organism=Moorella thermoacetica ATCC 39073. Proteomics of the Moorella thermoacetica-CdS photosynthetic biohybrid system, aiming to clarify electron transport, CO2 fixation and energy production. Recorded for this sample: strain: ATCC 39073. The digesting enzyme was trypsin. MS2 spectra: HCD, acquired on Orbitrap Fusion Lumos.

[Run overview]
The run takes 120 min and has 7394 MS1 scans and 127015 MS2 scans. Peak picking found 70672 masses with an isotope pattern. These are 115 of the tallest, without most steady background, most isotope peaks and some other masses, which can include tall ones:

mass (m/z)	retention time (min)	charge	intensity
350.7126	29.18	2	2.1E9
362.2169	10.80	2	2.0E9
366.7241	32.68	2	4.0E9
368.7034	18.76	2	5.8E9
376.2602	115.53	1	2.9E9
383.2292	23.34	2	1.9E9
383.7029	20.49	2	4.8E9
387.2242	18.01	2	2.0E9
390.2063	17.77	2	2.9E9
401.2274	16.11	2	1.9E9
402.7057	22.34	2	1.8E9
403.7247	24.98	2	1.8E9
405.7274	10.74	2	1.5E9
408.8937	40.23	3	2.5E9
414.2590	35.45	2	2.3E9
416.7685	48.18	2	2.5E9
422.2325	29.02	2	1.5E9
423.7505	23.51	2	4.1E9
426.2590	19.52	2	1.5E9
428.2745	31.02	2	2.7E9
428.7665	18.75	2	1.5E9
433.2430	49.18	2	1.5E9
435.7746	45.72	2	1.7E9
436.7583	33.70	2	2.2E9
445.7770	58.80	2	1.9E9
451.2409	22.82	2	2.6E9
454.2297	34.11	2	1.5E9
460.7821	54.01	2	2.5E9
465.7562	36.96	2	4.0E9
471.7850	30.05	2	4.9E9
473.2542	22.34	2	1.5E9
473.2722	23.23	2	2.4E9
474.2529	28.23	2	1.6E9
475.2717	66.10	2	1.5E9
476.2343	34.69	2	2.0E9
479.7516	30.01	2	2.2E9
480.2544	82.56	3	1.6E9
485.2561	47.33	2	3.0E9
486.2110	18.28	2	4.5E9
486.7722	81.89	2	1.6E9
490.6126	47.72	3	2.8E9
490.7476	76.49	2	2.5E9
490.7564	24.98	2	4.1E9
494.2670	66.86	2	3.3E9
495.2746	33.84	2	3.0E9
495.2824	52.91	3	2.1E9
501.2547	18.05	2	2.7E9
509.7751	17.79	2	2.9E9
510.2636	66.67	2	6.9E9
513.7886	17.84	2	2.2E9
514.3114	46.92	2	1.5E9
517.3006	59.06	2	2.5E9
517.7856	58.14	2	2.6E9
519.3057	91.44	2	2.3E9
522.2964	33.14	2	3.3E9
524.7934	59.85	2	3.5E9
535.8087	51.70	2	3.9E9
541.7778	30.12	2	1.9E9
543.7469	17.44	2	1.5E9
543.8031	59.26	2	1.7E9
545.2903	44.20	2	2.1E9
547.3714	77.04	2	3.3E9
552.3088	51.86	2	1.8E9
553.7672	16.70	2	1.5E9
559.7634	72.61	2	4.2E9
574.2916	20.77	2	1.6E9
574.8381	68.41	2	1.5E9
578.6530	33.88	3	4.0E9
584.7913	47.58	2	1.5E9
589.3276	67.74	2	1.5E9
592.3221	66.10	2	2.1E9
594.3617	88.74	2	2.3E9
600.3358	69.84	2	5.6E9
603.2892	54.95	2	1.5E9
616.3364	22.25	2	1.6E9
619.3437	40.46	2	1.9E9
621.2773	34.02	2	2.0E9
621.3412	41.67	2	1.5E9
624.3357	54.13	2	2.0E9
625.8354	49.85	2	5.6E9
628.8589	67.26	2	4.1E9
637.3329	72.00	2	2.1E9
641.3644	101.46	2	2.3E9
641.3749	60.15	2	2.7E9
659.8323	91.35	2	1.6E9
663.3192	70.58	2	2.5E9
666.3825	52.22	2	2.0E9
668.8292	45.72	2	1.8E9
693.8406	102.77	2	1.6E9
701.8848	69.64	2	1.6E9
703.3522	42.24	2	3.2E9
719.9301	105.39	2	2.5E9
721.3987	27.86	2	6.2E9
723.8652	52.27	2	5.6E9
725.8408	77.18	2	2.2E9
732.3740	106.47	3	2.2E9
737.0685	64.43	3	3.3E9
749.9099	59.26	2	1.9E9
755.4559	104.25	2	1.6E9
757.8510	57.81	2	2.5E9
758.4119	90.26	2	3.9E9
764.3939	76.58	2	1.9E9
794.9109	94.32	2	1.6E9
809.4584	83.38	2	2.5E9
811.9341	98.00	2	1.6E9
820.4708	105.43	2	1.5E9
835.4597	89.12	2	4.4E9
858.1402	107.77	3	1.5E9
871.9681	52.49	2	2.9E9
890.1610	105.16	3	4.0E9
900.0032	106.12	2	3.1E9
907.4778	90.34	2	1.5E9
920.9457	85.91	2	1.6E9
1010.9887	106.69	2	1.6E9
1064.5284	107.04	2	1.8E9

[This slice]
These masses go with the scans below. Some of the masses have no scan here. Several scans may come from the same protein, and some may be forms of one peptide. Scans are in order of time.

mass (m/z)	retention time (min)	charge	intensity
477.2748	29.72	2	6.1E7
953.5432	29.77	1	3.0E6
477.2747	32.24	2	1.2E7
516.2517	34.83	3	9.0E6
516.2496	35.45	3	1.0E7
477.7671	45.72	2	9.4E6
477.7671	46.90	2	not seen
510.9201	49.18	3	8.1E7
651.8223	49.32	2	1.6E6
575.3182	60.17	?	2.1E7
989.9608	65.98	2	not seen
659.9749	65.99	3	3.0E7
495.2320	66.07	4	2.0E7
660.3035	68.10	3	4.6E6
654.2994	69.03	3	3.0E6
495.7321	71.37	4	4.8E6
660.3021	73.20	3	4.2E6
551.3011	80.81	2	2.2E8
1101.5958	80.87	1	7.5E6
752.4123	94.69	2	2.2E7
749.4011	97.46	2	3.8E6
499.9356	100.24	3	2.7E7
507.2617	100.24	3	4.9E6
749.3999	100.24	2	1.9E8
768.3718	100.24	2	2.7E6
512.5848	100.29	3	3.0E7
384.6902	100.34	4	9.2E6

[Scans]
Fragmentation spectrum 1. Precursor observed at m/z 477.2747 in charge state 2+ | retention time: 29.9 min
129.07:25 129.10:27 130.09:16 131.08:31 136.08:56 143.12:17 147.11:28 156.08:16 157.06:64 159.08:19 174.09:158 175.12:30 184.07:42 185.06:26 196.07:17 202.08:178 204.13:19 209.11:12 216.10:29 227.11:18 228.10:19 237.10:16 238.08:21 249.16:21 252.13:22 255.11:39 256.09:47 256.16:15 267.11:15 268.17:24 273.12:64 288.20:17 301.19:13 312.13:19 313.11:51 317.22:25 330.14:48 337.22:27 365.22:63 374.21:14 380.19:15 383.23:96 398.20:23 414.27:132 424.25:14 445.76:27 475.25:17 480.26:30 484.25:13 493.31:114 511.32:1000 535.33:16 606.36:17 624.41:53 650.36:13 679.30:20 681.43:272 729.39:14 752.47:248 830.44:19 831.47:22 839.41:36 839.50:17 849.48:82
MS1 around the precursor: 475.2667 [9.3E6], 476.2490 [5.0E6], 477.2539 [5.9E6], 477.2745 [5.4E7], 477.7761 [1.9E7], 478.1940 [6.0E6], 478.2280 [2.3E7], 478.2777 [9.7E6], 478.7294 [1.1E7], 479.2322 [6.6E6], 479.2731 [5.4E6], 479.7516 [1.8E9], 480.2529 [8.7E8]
Peaks accounted for:
  129.07 AG internal
  129.10 y1-18
  130.09 y1-17
  131.08 SA-28 internal
  147.11 y1
  159.08 SA internal
  174.09 a2
  184.07 b2-18
  185.06 b2-17
  202.08 b2
  216.10 SAG internal
  252.13 PPG internal
  255.11 b3-18
  256.09 b3-17
  256.16 y5^2+
  268.17 GLP internal
  273.12 b3
  312.13 b4-18
  313.11 b4-17
  317.22 y3
  330.14 b4
  365.22 GLPP internal
  414.27 y4
  511.32 y5
  624.41 y6
  681.43 y7
  752.47 y8
  839.50 y9
Best candidate: NSAGLPPGLK (99%)

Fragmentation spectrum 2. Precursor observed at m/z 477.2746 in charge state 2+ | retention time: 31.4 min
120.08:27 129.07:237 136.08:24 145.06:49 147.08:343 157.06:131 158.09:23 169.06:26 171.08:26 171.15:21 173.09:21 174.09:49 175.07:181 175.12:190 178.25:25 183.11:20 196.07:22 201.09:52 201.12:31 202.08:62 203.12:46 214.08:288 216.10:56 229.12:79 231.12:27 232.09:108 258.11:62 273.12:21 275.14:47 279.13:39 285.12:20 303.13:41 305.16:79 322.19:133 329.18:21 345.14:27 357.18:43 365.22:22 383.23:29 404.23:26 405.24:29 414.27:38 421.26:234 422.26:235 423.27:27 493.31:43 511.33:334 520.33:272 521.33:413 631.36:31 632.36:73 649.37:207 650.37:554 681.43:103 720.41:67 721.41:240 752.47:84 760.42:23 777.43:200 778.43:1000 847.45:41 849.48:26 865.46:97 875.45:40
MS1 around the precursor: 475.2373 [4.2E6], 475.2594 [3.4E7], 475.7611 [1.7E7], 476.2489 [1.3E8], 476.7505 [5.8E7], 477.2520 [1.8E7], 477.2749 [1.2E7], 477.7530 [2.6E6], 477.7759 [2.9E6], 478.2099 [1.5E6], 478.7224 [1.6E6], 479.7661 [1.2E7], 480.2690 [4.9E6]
The same precursor as scan 1. The peaks in common include scan 1's b2, b3, y4, y5, y7 and y8.
Peaks accounted for:
  174.09 a2
  202.08 b2
  273.12 b3
  414.27 y4
  511.33 y5
  681.43 y7
  752.47 y8
Best candidate: NSAGLPPGLK (90%)
Apparently also in the isolation window: SSGAEVVFR (2+, m/z 476.25): b2 175.07, y1 175.12, b3 232.09, b4 303.13, y2 322.19, y3 421.26, y4 520.33, y5 649.37, y6 720.41, y7 777.43

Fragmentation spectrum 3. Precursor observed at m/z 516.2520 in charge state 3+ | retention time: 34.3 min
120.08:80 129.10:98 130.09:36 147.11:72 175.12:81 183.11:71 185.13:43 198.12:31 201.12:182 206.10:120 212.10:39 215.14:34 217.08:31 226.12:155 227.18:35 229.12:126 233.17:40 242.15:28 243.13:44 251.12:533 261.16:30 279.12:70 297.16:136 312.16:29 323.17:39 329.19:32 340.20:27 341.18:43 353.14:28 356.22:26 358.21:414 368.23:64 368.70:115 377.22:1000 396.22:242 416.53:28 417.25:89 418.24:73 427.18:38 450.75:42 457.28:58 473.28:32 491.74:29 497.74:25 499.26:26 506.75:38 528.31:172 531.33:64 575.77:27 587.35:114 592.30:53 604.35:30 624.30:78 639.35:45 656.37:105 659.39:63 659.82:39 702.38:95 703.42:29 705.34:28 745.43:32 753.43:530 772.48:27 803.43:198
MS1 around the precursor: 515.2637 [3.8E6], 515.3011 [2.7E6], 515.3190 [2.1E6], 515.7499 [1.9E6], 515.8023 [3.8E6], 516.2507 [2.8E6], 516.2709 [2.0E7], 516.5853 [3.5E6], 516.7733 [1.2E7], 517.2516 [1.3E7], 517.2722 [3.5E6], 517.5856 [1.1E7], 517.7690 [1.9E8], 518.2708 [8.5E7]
Peaks accounted for:
  129.10 y1-18
  130.09 y1-17
  147.11 y1
  201.12 a2
  229.12 b2
  416.53 y10^3+
  575.77 y9^2+
  592.30 y10-64^2+
  624.30 y10^2+
  659.82 y11^2+
  705.34 y5
Best candidate: VEAPGMEKPQWM[+15.9949]K (70%); VEAPGM[+15.9949]EKPQWMK (15%)
Apparently also in the isolation window: MFPQAVPNK (2+, m/z 516.27): y2 261.16, b2 279.12, y3 358.21, y4 457.28, y5 528.31, y6 656.37, y7 753.43

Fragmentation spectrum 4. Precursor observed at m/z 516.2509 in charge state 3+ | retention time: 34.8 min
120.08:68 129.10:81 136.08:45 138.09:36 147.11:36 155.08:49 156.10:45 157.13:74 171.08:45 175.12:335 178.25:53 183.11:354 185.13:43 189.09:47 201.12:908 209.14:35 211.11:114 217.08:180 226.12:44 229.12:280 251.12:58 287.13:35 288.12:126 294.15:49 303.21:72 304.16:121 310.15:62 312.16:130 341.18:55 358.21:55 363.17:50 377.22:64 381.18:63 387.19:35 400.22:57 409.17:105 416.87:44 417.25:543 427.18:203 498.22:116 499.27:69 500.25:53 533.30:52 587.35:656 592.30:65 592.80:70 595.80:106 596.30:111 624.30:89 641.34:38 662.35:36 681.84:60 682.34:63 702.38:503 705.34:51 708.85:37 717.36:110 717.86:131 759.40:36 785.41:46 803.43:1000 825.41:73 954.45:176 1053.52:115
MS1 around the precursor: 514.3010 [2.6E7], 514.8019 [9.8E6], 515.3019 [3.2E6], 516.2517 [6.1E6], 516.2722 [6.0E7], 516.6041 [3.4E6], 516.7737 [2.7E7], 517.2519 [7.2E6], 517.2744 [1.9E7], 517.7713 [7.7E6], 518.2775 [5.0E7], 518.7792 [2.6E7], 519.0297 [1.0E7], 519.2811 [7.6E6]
Peaks accounted for:
  129.10 y1-18
  147.11 y1
  201.12 a2
  211.11 b2-18
  229.12 b2
  294.15 y2
  592.30 y10-64^2+
  592.80 y10-64^2+ iso1
  624.30 y10^2+
  641.34 y5-64
  705.34 y5
Best candidate: VEAPGMEKPQWM[+15.9949]K (90%)

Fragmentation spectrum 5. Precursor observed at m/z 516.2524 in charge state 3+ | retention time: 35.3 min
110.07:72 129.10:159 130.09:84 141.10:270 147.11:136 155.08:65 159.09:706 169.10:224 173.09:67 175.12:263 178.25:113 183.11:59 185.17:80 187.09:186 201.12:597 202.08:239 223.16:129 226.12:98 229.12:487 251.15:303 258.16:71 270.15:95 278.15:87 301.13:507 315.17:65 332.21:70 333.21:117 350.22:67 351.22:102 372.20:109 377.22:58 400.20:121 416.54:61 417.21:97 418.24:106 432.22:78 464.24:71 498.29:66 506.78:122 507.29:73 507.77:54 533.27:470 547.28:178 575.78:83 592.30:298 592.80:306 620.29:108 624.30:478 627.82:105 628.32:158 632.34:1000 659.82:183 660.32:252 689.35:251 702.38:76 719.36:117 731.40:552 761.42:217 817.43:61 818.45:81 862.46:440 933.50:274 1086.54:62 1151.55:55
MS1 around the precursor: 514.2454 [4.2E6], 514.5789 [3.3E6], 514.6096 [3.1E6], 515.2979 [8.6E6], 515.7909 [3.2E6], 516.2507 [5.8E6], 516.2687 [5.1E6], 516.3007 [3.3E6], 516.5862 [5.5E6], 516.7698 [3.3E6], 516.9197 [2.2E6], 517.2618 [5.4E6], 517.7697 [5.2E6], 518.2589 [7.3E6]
Same precursor as scan 4 and at about the same time. A modification may sit on another residue here, which would move the fragments between the two sites. Recurring here: that scan's b2, y1 and y10^2+.
Peaks accounted for:
  129.10 y1-18
  130.09 y1-17
  147.11 y1
  159.09 imm W
  201.12 a2
  226.12 APG internal
  229.12 b2
  278.15 y2
  416.54 y10^3+
  464.24 y3
  575.78 y9^2+
  592.30 y10-64^2+
  592.80 y10-64^2+ iso1
  624.30 y10^2+
  627.82 y11-64^2+
  628.32 y11-64^2+ iso1
  659.82 y11^2+
  660.32 y11^2+ iso1
  689.35 y5
  817.43 y6
  1086.54 y9-64
Best candidate: VEAPGM[+15.9949]EKPQWMK (99%)

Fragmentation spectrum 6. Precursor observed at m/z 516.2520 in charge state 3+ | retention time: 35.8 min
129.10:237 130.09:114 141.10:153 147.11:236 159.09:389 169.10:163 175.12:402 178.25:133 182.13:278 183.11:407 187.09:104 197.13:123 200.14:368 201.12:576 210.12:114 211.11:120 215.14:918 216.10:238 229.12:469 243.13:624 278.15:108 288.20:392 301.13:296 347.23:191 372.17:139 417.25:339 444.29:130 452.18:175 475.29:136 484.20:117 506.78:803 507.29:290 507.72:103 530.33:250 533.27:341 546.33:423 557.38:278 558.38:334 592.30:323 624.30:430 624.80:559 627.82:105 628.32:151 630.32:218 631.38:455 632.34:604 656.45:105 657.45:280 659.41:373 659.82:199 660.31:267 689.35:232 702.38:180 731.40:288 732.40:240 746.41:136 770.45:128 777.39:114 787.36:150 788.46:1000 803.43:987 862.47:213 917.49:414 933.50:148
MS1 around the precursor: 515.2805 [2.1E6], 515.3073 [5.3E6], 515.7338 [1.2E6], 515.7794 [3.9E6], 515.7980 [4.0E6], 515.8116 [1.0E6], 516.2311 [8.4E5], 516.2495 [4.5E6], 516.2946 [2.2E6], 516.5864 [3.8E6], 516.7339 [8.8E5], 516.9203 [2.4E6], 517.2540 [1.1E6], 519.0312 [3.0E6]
Same precursor as scan 5. Shared peaks include scan 5's b2, y1, y2, y5, y10^2+ and y11^2+.
Peaks accounted for:
  129.10 y1-18
  130.09 y1-17
  147.11 y1
  159.09 imm W
  201.12 a2
  211.11 b2-18
  229.12 b2
  278.15 y2
  592.30 y10-64^2+
  624.30 y10^2+
  624.80 y10^2+ iso1
  627.82 y11-64^2+
  628.32 y11-64^2+ iso1
  659.82 y11^2+
  689.35 y5
Best candidate: VEAPGM[+15.9949]EKPQWMK (98%)
Apparently also in the isolation window: LEELAQSIK (2+, m/z 515.79): b2 243.13, y3 347.23, y4 475.29, y5 546.33, y6 659.41, y8 917.49

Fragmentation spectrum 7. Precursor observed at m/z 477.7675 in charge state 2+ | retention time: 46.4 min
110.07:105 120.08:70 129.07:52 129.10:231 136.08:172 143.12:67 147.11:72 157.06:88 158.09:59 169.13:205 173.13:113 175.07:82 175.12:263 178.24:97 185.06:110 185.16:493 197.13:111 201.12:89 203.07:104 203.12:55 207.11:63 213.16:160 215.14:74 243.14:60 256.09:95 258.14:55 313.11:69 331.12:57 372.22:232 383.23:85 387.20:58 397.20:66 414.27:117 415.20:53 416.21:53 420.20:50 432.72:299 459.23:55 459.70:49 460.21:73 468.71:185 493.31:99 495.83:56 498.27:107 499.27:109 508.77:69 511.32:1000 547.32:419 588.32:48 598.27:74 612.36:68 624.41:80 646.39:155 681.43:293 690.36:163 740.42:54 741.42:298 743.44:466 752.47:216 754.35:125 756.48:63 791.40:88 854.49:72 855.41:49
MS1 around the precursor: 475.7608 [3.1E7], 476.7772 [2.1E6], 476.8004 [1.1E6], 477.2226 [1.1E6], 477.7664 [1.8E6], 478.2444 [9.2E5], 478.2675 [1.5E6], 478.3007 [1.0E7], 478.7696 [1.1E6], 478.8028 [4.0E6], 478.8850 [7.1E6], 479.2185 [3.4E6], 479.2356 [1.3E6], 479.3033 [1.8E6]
Against scan 1, the neutral mass is about 0.99 Da heavier. The peaks in common include scan 1's y1, y4, y5, y6, y7 and y8. Shifted by that mass: that scan's b2 to 203.07, b4 to 331.12.
Peaks accounted for:
  129.10 y1-18
  147.11 y1
  175.07 a2
  185.06 b2-18
  203.07 b2
  256.09 b3-18
  313.11 b4-18
  331.12 b4
  414.27 y4
  511.32 y5
  624.41 y6
  681.43 y7
  752.47 y8
  791.40 b9-17
Best candidate: N[+0.9840]SAGLPPGLK (98%)

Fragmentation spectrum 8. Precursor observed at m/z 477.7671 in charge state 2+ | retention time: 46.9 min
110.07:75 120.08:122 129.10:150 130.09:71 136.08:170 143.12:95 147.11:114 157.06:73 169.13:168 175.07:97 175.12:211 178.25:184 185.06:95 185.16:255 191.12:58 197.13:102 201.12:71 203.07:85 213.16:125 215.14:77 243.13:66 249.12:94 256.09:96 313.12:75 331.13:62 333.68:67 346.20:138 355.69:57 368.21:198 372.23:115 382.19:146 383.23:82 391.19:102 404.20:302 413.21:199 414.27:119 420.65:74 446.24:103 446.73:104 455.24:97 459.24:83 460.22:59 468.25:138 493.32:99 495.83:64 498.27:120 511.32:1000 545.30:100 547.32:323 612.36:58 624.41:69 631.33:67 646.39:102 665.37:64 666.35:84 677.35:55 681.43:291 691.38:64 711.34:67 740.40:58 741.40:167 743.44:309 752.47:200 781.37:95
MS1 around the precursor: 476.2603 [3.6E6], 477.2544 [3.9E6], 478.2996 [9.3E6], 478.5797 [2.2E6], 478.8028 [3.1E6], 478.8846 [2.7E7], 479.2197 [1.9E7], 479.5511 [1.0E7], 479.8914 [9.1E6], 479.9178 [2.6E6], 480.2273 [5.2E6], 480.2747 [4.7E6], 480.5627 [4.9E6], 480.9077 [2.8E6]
Same precursor as scan 7 and at about the same time. The peaks in common include scan 7's b2, b4, y1, y4, y5, y6, y7 and y8.
Peaks accounted for:
  129.10 y1-18
  130.09 y1-17
  147.11 y1
  175.07 a2
  185.06 b2-18
  203.07 b2
  256.09 b3-18
  313.12 b4-18
  331.13 b4
  414.27 y4
  511.32 y5
  624.41 y6
  681.43 y7
  752.47 y8
Best candidate: N[+0.9840]SAGLPPGLK (98%)

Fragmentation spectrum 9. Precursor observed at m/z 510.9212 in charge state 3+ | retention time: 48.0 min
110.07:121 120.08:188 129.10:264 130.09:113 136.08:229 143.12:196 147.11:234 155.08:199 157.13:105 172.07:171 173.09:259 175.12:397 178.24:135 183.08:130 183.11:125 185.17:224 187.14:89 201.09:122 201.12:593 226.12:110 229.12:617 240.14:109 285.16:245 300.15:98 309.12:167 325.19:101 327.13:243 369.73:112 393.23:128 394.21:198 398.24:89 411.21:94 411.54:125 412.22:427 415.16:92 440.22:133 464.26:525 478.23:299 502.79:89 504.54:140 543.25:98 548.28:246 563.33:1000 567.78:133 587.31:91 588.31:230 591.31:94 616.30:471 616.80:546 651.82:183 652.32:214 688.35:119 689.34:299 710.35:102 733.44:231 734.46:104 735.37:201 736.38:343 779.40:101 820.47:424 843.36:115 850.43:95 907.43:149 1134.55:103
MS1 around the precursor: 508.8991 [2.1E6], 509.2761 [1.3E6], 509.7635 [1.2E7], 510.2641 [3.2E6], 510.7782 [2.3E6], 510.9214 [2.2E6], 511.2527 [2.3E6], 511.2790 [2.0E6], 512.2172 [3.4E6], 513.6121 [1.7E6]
Against scan 4, the neutral mass is about 15.99 Da lighter. The peaks in common include scan 4's b2 and y1. Moved by the same mass, divided by the ion's charge: that scan's y5 to 689.34, y10^2+ to 616.30.
Peaks accounted for:
  129.10 y1-18
  130.09 y1-17
  147.11 y1
  201.12 a2
  226.12 APG internal
  229.12 b2
  300.15 b3
  415.16 PGME internal
  567.78 y9^2+
  616.30 y10^2+
  616.80 y10^2+ iso1
  651.82 y11^2+
  652.32 y11^2+ iso1
  689.34 y5
  1134.55 y9
Best candidate: VEAPGMEKPQWMK (90%)
Apparently also in the isolation window: EASGIVAFAR (2+, m/z 510.78): y1 175.12, b2 201.09, y4 464.26, y5 563.33, y7 733.44, y8 820.47

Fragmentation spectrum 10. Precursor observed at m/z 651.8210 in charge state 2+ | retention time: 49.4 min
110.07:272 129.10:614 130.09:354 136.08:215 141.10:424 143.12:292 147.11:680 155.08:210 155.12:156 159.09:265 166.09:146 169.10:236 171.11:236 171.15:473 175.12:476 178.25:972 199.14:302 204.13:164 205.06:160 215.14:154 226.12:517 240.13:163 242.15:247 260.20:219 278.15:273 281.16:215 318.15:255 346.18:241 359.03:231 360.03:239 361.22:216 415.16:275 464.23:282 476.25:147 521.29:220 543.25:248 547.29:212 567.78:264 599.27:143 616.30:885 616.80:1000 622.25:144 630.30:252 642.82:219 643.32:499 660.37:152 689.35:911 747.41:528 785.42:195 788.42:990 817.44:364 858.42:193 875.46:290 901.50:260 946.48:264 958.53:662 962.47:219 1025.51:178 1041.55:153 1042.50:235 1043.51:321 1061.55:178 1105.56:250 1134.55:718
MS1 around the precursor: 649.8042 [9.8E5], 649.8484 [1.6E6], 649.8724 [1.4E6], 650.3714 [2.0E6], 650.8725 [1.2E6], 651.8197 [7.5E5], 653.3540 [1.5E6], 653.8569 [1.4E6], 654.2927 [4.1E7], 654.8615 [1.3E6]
Compared with scan 9, this peptide measures about 228.11 Da lighter. Shared peaks include that scan's y1, y5, y9 and y9^2+.
Peaks accounted for:
  129.10 y1-18
  130.09 y1-17
  141.10 a2
  147.11 y1
  159.09 imm W
  169.10 b2
  226.12 b3
  278.15 y2
  415.16 PGME internal
  464.23 y3
  567.78 y9^2+
  642.82 parent-18^2+
  689.35 y5
  817.44 y6
  946.48 y7
  1134.55 y9
Best candidate: APGMEKPQWMK (99%)

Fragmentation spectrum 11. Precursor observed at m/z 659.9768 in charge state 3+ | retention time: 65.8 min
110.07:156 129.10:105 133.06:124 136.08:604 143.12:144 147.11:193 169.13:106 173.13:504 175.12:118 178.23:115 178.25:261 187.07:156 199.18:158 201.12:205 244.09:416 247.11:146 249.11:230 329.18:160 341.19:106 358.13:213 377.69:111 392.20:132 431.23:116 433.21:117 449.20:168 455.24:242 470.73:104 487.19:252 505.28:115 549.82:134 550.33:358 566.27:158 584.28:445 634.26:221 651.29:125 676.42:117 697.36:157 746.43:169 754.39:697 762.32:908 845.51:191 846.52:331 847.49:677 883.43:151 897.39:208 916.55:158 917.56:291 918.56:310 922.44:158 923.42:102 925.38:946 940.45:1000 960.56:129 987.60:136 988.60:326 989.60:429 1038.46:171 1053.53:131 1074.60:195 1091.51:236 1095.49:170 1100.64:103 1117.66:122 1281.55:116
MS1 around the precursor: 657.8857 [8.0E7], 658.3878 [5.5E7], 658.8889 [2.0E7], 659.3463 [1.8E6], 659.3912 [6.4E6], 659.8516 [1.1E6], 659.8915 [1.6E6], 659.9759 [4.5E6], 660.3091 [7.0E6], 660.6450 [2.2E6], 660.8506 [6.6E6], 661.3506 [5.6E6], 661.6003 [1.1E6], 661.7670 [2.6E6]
Peaks accounted for:
  110.07 imm H
  129.10 y1-18
  136.08 imm Y
  147.11 y1
  187.07 GE internal
  341.19 y3
  377.69 y7^2+
  433.21 y8-18^2+
  455.24 y4
  470.73 y9^2+
  487.19 b4
  566.27 y5-18
  584.28 y5
  634.26 b5
  697.36 y6
  754.39 y7
  762.32 b6
  883.43 y8
  897.39 a7
  922.44 y9-18
  923.42 y9-17
  925.38 b7
  940.45 y9
  1038.46 b8
  1053.53 y10
  1095.49 b9
  1281.55 b11
Best candidate: DSFHFQYLGEGIENGHK (99%)
Apparently also in the isolation window: DQNITLQIGGMK (2+, m/z 659.35): b2 244.09, b3 358.13, y5 505.28, y9 960.56, y10 1074.60

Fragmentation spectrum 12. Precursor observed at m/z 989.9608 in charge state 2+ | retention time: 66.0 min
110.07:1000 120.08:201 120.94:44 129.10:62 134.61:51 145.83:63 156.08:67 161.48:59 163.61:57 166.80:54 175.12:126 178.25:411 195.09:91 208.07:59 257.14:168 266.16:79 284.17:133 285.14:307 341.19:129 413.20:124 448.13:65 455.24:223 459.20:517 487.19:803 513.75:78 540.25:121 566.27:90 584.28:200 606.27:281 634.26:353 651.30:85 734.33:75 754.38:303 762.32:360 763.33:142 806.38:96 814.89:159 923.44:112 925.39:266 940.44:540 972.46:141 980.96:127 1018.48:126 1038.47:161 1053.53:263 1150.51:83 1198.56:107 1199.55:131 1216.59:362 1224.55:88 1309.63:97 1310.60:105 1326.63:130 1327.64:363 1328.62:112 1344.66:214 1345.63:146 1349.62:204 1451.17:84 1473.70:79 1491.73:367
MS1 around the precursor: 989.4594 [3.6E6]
Peaks accounted for:
  110.07 imm H
  120.08 imm F
  129.10 y1-18
  195.09 GH internal
  257.14 FH-28 internal
  266.16 y2-18
  284.17 y2
  285.14 FH internal
  341.19 y3
  455.24 y4
  459.20 a4
  487.19 b4
  566.27 y5-18
  584.28 y5
  606.27 a5
  634.26 b5
  754.38 y7
  762.32 b6
  806.38 y14-17^2+
  814.89 y14^2+
  923.44 y16-17^2+
  925.39 b7
  940.44 y9
  980.96 parent-17^2+
  1038.47 b8
  1053.53 y10
  1199.55 y11-17
  1216.59 y11
  1224.55 b10
  1326.63 y12-18
  1327.64 y12-17
  1344.66 y12
  1473.70 y13-18
  1491.73 y13
Best candidate: DSFHFQYLGEGIENGHK selected as M+1 (99%)

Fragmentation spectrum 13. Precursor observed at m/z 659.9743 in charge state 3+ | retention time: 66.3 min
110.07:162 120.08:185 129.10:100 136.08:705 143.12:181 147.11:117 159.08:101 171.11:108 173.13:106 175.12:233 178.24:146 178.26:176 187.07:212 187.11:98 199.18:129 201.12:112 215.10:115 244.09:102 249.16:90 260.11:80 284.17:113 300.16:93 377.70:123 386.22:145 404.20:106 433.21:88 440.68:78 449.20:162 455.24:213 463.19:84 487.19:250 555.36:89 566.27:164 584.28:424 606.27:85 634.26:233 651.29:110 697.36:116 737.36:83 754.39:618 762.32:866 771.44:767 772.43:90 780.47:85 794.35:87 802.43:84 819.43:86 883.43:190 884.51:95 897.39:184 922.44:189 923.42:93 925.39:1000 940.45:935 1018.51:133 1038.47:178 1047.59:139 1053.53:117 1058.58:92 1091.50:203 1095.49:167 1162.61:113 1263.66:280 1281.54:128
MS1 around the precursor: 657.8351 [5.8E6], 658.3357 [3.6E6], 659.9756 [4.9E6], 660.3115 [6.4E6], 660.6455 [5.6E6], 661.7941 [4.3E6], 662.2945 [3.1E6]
Same precursor as scan 11 and at about the same time. The peaks in common include scan 11's y4, y5, y6, y7, y7^2+, y8, y9 and y10.
Peaks accounted for:
  110.07 imm H
  120.08 imm F
  129.10 y1-18
  136.08 imm Y
  143.12 LG-28 internal
  147.11 y1
  159.08 GE-28 internal
  171.11 LG internal
  187.07 GE internal
  244.09 EN internal
  284.17 y2
  300.16 LGE internal
  377.70 y7^2+
  433.21 y8-18^2+
  455.24 y4
  463.19 b7^2+
  487.19 b4
  566.27 y5-18
  584.28 y5
  606.27 a5
  634.26 b5
  697.36 y6
  737.36 y7-17
  754.39 y7
  762.32 b6
  883.43 y8
  897.39 a7
  922.44 y9-18
  923.42 y9-17
  925.39 b7
  940.45 y9
  1038.47 b8
  1053.53 y10
  1095.49 b9
Best candidate: DSFHFQYLGEGIENGHK (99%)

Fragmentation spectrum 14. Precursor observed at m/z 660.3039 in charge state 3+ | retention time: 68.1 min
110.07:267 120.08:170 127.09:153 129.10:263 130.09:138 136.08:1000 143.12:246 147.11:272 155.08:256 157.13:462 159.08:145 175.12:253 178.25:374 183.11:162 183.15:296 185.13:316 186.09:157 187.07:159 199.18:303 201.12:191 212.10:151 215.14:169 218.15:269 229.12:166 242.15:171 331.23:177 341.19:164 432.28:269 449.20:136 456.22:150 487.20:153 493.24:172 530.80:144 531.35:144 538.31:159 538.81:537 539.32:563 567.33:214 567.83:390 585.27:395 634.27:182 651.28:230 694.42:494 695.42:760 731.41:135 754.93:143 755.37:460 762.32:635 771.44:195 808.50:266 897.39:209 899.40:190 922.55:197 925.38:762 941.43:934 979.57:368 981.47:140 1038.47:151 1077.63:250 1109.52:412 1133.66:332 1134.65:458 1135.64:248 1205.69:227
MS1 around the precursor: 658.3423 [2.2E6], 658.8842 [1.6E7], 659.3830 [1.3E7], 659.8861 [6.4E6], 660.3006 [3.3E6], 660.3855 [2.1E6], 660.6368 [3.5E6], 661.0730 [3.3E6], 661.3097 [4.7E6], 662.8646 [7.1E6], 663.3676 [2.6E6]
Relative to scan 11, the neutral mass is about 0.98 Da heavier. The peaks in common include that scan's b4, b5, b6, b7, b8, y1 and y3. Moved by the same mass: scan 11's y4 to 456.22, y5 to 585.27, y7 to 755.37, y9 to 941.43.
Peaks accounted for:
  110.07 imm H
  120.08 imm F
  129.10 y1-18
  130.09 y1-17
  136.08 imm Y
  147.11 y1
  341.19 y3
  456.22 y4
  487.20 b4
  585.27 y5
  634.27 b5
  755.37 y7
  762.32 b6
  897.39 a7
  925.38 b7
  941.43 y9
  1038.47 b8
Best candidate: DSFHFQYLGEGIEN[+0.9840]GHK (99%)

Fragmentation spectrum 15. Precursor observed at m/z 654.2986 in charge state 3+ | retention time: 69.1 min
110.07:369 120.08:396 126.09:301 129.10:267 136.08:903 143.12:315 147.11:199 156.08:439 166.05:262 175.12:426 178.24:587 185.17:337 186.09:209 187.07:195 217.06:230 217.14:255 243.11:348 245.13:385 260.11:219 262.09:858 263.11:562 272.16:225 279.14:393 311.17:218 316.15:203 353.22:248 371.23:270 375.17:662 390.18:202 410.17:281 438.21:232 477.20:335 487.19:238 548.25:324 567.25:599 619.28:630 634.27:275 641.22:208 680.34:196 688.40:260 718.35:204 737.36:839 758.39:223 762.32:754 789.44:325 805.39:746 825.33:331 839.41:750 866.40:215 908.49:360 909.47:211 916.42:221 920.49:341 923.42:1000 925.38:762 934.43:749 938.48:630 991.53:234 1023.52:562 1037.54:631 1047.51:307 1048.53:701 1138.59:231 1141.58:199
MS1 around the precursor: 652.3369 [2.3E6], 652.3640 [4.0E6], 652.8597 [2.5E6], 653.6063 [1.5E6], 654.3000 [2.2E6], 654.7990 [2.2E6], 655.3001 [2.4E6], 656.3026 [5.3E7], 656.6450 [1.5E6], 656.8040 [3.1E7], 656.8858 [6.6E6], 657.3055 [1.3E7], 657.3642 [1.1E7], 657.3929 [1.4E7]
Relative to scan 13, the neutral mass is about 17.03 Da lighter. The peaks in common include that scan's b4, b5, b6, b7 and y1. Moved by the same mass: that scan's y4 to 438.21, y5 to 567.25, y6 to 680.34, y7 to 737.36, y8 to 866.40.
Peaks accounted for:
  110.07 imm H
  120.08 imm F
  129.10 y1-18
  136.08 imm Y
  147.11 y1
  438.21 y4
  487.19 b4
  548.25 b9^2+
  567.25 y5
  634.27 b5
  680.34 y6
  737.36 y7
  762.32 b6
  866.40 y8
  923.42 y9
  925.38 b7
Best candidate: DSFHFQYLGEGIEN[-17.0265]GHK (70%)

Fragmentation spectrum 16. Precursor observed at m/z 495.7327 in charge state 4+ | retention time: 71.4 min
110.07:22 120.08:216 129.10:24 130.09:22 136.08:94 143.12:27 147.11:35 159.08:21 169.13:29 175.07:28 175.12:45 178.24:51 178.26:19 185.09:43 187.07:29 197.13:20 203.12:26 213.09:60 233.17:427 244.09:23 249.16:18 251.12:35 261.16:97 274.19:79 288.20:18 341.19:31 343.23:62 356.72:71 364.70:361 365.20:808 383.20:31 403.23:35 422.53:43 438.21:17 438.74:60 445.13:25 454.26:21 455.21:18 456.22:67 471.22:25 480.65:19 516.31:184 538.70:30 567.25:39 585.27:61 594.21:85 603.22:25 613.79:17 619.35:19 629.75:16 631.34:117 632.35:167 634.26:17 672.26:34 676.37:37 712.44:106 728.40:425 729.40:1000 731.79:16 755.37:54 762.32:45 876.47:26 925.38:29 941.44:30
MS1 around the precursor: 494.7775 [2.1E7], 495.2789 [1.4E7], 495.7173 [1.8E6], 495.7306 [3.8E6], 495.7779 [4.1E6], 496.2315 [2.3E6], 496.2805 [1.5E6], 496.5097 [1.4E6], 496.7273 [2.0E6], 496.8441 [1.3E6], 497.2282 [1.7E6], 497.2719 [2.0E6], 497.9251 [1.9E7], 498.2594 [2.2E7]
Peaks accounted for:
  110.07 imm H
  120.08 imm F
  129.10 y1-18
  130.09 y1-17
  136.08 imm Y
  147.11 y1
  175.07 a2
  341.19 y3
  438.21 y4-18
  456.22 y4
  471.22 y9^2+
  567.25 y5-18
  585.27 y5
  634.26 b5
  755.37 y7
  762.32 b6
  925.38 b7
  941.44 y9
Best candidate: DSFHFQYLGEGIEN[+0.9840]GHK selected as M+1 (55%)

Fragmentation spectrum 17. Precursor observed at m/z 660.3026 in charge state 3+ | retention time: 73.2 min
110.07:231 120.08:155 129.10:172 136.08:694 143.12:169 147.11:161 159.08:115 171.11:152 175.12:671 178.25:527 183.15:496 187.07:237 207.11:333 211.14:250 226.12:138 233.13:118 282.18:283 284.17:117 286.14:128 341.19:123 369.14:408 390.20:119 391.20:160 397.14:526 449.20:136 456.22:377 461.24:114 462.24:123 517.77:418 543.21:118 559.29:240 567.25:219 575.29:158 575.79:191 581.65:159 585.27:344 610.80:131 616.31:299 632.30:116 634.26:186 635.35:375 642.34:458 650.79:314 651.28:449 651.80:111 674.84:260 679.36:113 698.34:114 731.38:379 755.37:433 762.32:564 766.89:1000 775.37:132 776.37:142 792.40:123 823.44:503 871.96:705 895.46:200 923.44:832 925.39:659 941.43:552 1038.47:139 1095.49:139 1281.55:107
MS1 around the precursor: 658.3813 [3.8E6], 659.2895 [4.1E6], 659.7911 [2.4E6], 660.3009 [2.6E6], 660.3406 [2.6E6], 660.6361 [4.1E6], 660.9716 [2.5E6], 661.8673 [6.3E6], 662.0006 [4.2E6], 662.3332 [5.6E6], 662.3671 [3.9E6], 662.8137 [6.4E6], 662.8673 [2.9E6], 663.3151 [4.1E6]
The same precursor as scan 14, but 5 min later. Recurring here: that scan's b7, b8, y1, y3, y4, y5, y7 and y9.
Peaks accounted for:
  110.07 imm H
  120.08 imm F
  129.10 y1-18
  136.08 imm Y
  147.11 y1
  284.17 y2
  341.19 y3
  456.22 y4
  462.24 QYLG internal
  567.25 y5-18
  585.27 y5
  634.26 b5
  698.34 y6
  755.37 y7
  762.32 b6
  923.44 y9-18
  925.39 b7
  941.43 y9
  1038.47 b8
  1095.49 b9
  1281.55 b11
Best candidate: DSFHFQYLGEGIEN[+0.9840]GHK (99%)

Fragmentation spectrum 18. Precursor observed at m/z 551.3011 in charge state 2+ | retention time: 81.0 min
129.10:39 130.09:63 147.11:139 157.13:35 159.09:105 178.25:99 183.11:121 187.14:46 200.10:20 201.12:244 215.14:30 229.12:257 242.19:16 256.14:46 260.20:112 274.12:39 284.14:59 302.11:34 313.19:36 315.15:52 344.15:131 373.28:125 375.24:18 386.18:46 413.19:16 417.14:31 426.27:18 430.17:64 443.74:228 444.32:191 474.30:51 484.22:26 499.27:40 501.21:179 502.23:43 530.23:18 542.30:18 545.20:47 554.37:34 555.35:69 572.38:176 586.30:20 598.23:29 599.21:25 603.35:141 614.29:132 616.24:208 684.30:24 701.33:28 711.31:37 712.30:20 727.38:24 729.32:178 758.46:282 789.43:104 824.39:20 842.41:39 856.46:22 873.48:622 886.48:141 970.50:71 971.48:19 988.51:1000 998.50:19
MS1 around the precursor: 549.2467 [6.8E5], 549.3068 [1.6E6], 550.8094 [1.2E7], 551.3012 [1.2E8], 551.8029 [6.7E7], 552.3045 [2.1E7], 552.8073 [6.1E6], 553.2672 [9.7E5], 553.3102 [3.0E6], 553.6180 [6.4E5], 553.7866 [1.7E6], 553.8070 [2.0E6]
Peaks accounted for:
  129.10 y1-18
  130.09 y1-17
  147.11 y1
  159.09 imm W
  200.10 QA internal
  201.12 a2
  229.12 b2
  242.19 y2-18
  260.20 y2
  274.12 DW-28 internal
  302.11 DW internal
  313.19 QAL internal
  315.15 WQ internal
  344.15 b3
  373.28 y3
  386.18 WQA internal
  417.14 DDW internal
  426.27 QALI internal
  430.17 DWQ internal
  444.32 y4
  499.27 WQAL internal
  501.21 DWQA internal
  502.23 a4
  530.23 b4
  542.30 parent-18^2+
  545.20 DDWQ internal
  555.35 y5-17
  572.38 y5
  701.33 a6
  711.31 b6-18
  712.30 b6-17
  729.32 b6
  758.46 y6
  824.39 b7-18
  842.41 b7
  856.46 y7-17
  873.48 y7
  970.50 y8-18
  971.48 y8-17
  988.51 y8
Best candidate: IDDWQALIK (99%)

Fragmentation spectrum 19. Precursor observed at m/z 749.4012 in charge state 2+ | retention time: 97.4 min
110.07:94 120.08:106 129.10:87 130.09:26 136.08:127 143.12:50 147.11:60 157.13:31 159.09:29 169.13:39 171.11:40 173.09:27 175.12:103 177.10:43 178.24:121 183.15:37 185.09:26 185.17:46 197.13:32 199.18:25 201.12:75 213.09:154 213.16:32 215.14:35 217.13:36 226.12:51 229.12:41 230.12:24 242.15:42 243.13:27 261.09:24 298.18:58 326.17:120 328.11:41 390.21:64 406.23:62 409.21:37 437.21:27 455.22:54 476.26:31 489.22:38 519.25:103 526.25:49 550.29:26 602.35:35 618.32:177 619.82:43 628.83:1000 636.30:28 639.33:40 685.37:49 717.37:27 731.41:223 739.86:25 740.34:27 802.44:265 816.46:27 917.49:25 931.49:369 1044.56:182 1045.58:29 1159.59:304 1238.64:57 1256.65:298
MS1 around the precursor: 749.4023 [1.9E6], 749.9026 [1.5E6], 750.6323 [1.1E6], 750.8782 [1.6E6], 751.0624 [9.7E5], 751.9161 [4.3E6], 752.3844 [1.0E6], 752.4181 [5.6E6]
Peaks accounted for:
  175.12 y1
  185.09 PD-28 internal
  185.17 LV-28 internal
  201.12 DL-28 internal
  213.09 PD internal
  213.16 LV internal
  215.14 LE-28 internal
  229.12 DL internal
  242.15 b3
  243.13 LE internal
  326.17 LPD internal
  390.21 y3
  455.22 PDLE internal
  519.25 y4
  526.25 PDLEA internal
  618.32 y5
  619.82 y11-18^2+
  628.83 y11^2+
  639.33 PDLEAL internal
  685.37 y12^2+
  731.41 y6
  802.44 y7
  931.49 y8
  1044.56 y9
  1159.59 y10
  1238.64 y11-18
  1256.65 y11
Best candidate: GALPDLEALVEQSR (99%)

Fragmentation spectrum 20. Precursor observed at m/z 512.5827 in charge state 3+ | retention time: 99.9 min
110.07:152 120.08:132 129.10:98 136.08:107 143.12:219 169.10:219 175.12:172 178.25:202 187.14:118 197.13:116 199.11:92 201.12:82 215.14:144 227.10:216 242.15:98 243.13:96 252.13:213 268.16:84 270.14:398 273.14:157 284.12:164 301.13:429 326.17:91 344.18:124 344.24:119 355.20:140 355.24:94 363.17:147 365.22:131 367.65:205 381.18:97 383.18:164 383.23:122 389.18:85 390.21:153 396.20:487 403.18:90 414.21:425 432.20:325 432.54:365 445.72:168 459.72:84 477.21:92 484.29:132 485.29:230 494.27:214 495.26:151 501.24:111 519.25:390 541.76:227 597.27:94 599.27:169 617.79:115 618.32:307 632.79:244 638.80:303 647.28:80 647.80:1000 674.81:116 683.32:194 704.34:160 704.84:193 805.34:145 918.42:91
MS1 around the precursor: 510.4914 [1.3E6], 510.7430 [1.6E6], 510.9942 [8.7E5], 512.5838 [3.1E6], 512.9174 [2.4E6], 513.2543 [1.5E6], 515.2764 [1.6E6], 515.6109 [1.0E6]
Compared with scan 19, this peptide measures about 37.94 Da heavier. Recurring here: scan 19's b3, y1, y3, y4 and y5. Shifted by that mass, divided by the ion's charge: scan 19's y11^2+ to 647.80, y12^2+ to 704.34.
Peaks accounted for:
  175.12 y1
  242.15 b3
  326.17 LPD internal
  390.21 y3
  432.20 y11^3+
  432.54 y11^3+ iso1
  501.24 y4-18
  519.25 y4
  541.76 y9^2+
  599.27 y10^2+
  618.32 y5
  638.80 y11-18^2+
  647.80 y11^2+
  704.34 y12^2+
  704.84 y12^2+ iso1
  805.34 b8
  918.42 b9
Best candidate: GALPDLEALVEQSR with a calcium ion in place of two protons (+37.947 Da); the site is not settled (90%)

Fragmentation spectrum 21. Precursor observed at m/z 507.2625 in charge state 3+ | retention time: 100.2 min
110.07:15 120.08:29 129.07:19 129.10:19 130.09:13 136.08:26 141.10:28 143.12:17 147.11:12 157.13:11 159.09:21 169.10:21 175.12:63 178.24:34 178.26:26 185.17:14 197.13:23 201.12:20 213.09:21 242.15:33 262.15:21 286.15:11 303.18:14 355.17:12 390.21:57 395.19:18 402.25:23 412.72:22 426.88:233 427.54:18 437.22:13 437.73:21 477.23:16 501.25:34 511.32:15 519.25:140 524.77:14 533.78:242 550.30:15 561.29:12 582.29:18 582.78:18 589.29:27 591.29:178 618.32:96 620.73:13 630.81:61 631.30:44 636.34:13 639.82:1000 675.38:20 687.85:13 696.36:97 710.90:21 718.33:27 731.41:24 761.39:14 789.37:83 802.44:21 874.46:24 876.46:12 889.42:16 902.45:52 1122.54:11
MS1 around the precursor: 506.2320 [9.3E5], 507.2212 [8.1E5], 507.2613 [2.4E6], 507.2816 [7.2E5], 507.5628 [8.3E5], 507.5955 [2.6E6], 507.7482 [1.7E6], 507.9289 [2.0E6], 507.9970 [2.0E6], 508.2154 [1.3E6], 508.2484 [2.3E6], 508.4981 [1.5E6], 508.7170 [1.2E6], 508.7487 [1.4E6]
Relative to scan 19, this peptide measures about 21.98 Da heavier. Shared peaks include scan 19's b3, y1, y3, y4, y5, y6 and y7. Shifted by that mass, divided by the ion's charge: scan 19's y11^2+ to 639.82, y12^2+ to 696.36.
Peaks accounted for:
  129.07 b2
  175.12 y1
  213.09 PD internal
  242.15 b3
  262.15 y2
  390.21 y3
  426.88 y11^3+
  477.23 y8^2+
  501.25 y4-18
  519.25 y4
  524.77 y9-18^2+
  533.78 y9^2+
  582.78 y10-17^2+
  591.29 y10^2+
  618.32 y5
  630.81 y11-18^2+
  631.30 y11-17^2+
  639.82 y11^2+
  687.85 y12-17^2+
  696.36 y12^2+
  718.33 b7
  731.41 y6
  761.39 a8
  789.37 b8
  802.44 y7
Best candidate: GALPDLEALVEQSR with a sodium ion in place of a proton (+21.982 Da); the site is not settled (90%)

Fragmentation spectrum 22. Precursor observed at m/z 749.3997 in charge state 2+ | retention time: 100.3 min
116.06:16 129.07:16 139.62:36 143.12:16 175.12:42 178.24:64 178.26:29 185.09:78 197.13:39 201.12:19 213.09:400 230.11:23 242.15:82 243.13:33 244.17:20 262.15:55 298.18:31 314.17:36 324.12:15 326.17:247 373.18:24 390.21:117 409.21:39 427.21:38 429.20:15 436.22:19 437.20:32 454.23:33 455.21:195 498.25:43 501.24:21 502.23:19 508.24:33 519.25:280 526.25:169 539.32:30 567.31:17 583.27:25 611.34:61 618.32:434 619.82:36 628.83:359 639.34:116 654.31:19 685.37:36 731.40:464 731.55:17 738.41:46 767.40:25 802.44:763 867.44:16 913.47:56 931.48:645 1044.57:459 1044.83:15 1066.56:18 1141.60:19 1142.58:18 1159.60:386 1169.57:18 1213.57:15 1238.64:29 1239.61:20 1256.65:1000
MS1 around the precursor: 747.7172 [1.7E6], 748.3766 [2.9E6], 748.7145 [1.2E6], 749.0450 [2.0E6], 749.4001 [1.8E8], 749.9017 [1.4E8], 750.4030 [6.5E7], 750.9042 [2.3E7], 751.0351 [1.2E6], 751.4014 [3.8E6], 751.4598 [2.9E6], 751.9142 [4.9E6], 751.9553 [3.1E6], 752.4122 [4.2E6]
Same precursor as scan 19, but 3 min later. Recurring here: that scan's y6, y7, y8, y9, y10, y11, y11^2+ and y12^2+.
Peaks accounted for:
  129.07 b2
  175.12 y1
  185.09 PD-28 internal
  213.09 PD internal
  242.15 b3
  243.13 LE internal
  262.15 y2
  314.17 LEA internal
  326.17 LPD internal
  373.18 y3-17
  390.21 y3
  429.20 DLEA internal
  436.22 b5-18
  454.23 b5
  455.21 PDLE internal
  501.24 y4-18
  502.23 y4-17
  519.25 y4
  526.25 PDLEA internal
  539.32 a6
  567.31 b6
  618.32 y5
  619.82 y11-18^2+
  628.83 y11^2+
  639.34 PDLEAL internal
  685.37 y12^2+
  731.40 y6
  767.40 b8
  802.44 y7
  913.47 y8-18
  931.48 y8
  1044.57 y9
  1142.58 y10-17
  1159.60 y10
  1238.64 y11-18
  1239.61 y11-17
  1256.65 y11
Best candidate: GALPDLEALVEQSR (99%)

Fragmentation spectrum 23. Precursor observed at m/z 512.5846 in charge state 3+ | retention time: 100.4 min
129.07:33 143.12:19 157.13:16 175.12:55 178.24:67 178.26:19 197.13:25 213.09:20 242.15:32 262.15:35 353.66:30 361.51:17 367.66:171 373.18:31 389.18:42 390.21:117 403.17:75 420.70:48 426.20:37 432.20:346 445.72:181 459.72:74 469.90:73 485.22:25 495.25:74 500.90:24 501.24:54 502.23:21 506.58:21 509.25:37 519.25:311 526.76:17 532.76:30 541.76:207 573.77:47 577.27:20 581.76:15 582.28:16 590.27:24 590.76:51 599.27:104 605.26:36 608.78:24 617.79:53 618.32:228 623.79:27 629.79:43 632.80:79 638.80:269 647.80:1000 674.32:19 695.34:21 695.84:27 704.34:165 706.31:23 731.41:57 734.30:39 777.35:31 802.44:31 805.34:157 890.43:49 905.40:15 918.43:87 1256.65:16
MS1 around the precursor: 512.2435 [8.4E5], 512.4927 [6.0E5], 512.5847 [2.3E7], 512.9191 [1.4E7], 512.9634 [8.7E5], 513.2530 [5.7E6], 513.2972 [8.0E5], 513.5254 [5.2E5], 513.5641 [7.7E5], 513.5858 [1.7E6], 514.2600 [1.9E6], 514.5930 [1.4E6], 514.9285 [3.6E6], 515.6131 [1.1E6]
Same precursor as scan 20. A modification may sit on another residue here, which would move the fragments between the two sites. The peaks in common include that scan's y1, y3, y4, y5, y10^2+, y11^2+, y11^3+ and y12^2+.
Peaks accounted for:
  129.07 b2
  175.12 y1
  242.15 b3
  262.15 y2
  373.18 y3-17
  390.21 y3
  432.20 y11^3+
  469.90 y12^3+
  501.24 y4-18
  506.58 parent-18^3+
  519.25 y4
  577.27 a6
  590.27 y10-18^2+
  590.76 y10-17^2+
  599.27 y10^2+
  605.26 b6
  618.32 y5
  638.80 y11-18^2+
  647.80 y11^2+
  695.34 y12-18^2+
  695.84 y12-18^2+ iso1
  704.34 y12^2+
  706.31 a7
  731.41 y6
  734.30 b7
  777.35 a8
  802.44 y7
  805.34 b8
  890.43 a9
  918.43 b9
Best candidate: GALPDLEALVEQSR and a calcium ion in place of two protons (+37.947 Da), position not fixed by the fragments (90%)

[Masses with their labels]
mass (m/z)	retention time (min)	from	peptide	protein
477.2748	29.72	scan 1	NSAGLPPGLK	SLH domain-containing protein (Q2RGQ8)
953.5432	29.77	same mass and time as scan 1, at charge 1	NSAGLPPGLK	SLH domain-containing protein (Q2RGQ8)
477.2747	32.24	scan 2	NSAGLPPGLK	SLH domain-containing protein (Q2RGQ8)
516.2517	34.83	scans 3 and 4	VEAPGMEKPQWM[+15.9949]K	SLH domain-containing protein (Q2RGQ8)
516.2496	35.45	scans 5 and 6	VEAPGM[+15.9949]EKPQWMK	SLH domain-containing protein (Q2RGQ8)
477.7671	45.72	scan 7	N[+0.9840]SAGLPPGLK	SLH domain-containing protein (Q2RGQ8)
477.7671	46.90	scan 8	N[+0.9840]SAGLPPGLK	SLH domain-containing protein (Q2RGQ8)
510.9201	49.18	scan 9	VEAPGMEKPQWMK	SLH domain-containing protein (Q2RGQ8)
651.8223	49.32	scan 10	APGMEKPQWMK	SLH domain-containing protein (Q2RGQ8)
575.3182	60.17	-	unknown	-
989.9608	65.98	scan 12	DSFHFQYLGEGIENGHK selected as M+1	SLH domain-containing protein (Q2RGQ8)
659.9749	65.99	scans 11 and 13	DSFHFQYLGEGIENGHK	SLH domain-containing protein (Q2RGQ8)
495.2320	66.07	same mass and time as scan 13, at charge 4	DSFHFQYLGEGIENGHK	SLH domain-containing protein (Q2RGQ8)
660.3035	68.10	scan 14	DSFHFQYLGEGIEN[+0.9840]GHK	SLH domain-containing protein (Q2RGQ8)
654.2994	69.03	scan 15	DSFHFQYLGEGIEN[-17.0265]GHK (uncertain)	SLH domain-containing protein (Q2RGQ8), if the peptide is right
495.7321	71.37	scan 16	DSFHFQYLGEGIEN[+0.9840]GHK selected as M+1 (uncertain)	SLH domain-containing protein (Q2RGQ8), if the peptide is right
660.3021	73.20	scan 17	DSFHFQYLGEGIEN[+0.9840]GHK	SLH domain-containing protein (Q2RGQ8)
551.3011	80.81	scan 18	IDDWQALIK	SLH domain-containing protein (Q2RGQ8)
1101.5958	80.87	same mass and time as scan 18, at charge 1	IDDWQALIK	SLH domain-containing protein (Q2RGQ8)
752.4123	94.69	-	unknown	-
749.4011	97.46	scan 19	GALPDLEALVEQSR	SLH domain-containing protein (Q2RGQ8)
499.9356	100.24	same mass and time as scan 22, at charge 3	GALPDLEALVEQSR	SLH domain-containing protein (Q2RGQ8)
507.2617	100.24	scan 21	GALPDLEALVEQSR plus a sodium ion in place of a proton (+21.982 Da), site not determined	SLH domain-containing protein (Q2RGQ8)
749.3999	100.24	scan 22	GALPDLEALVEQSR	SLH domain-containing protein (Q2RGQ8)
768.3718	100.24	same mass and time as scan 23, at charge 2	GALPDLEALVEQSR + a calcium ion in place of two protons (+37.947 Da) (site open)	SLH domain-containing protein (Q2RGQ8)
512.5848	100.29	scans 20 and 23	GALPDLEALVEQSR, carrying a calcium ion in place of two protons (+37.947 Da) at an undetermined site	SLH domain-containing protein (Q2RGQ8)
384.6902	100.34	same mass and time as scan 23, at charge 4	GALPDLEALVEQSR + a calcium ion in place of two protons (+37.947 Da) (site open)	SLH domain-containing protein (Q2RGQ8)

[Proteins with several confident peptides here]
- Scans 1, 2, 3, 4, 5, 6, 7, 8, 9, 10, 11, 12, 13, 14, 17, 18, 19, 20, 21, 22 and 23: 6 peptides of SLH domain-containing protein (Moth_2088, Q2RGQ8). These scans cover residues 284-296, 300-340 and 350-358 of its 468 residues. Scans 15 and 16 may belong here too.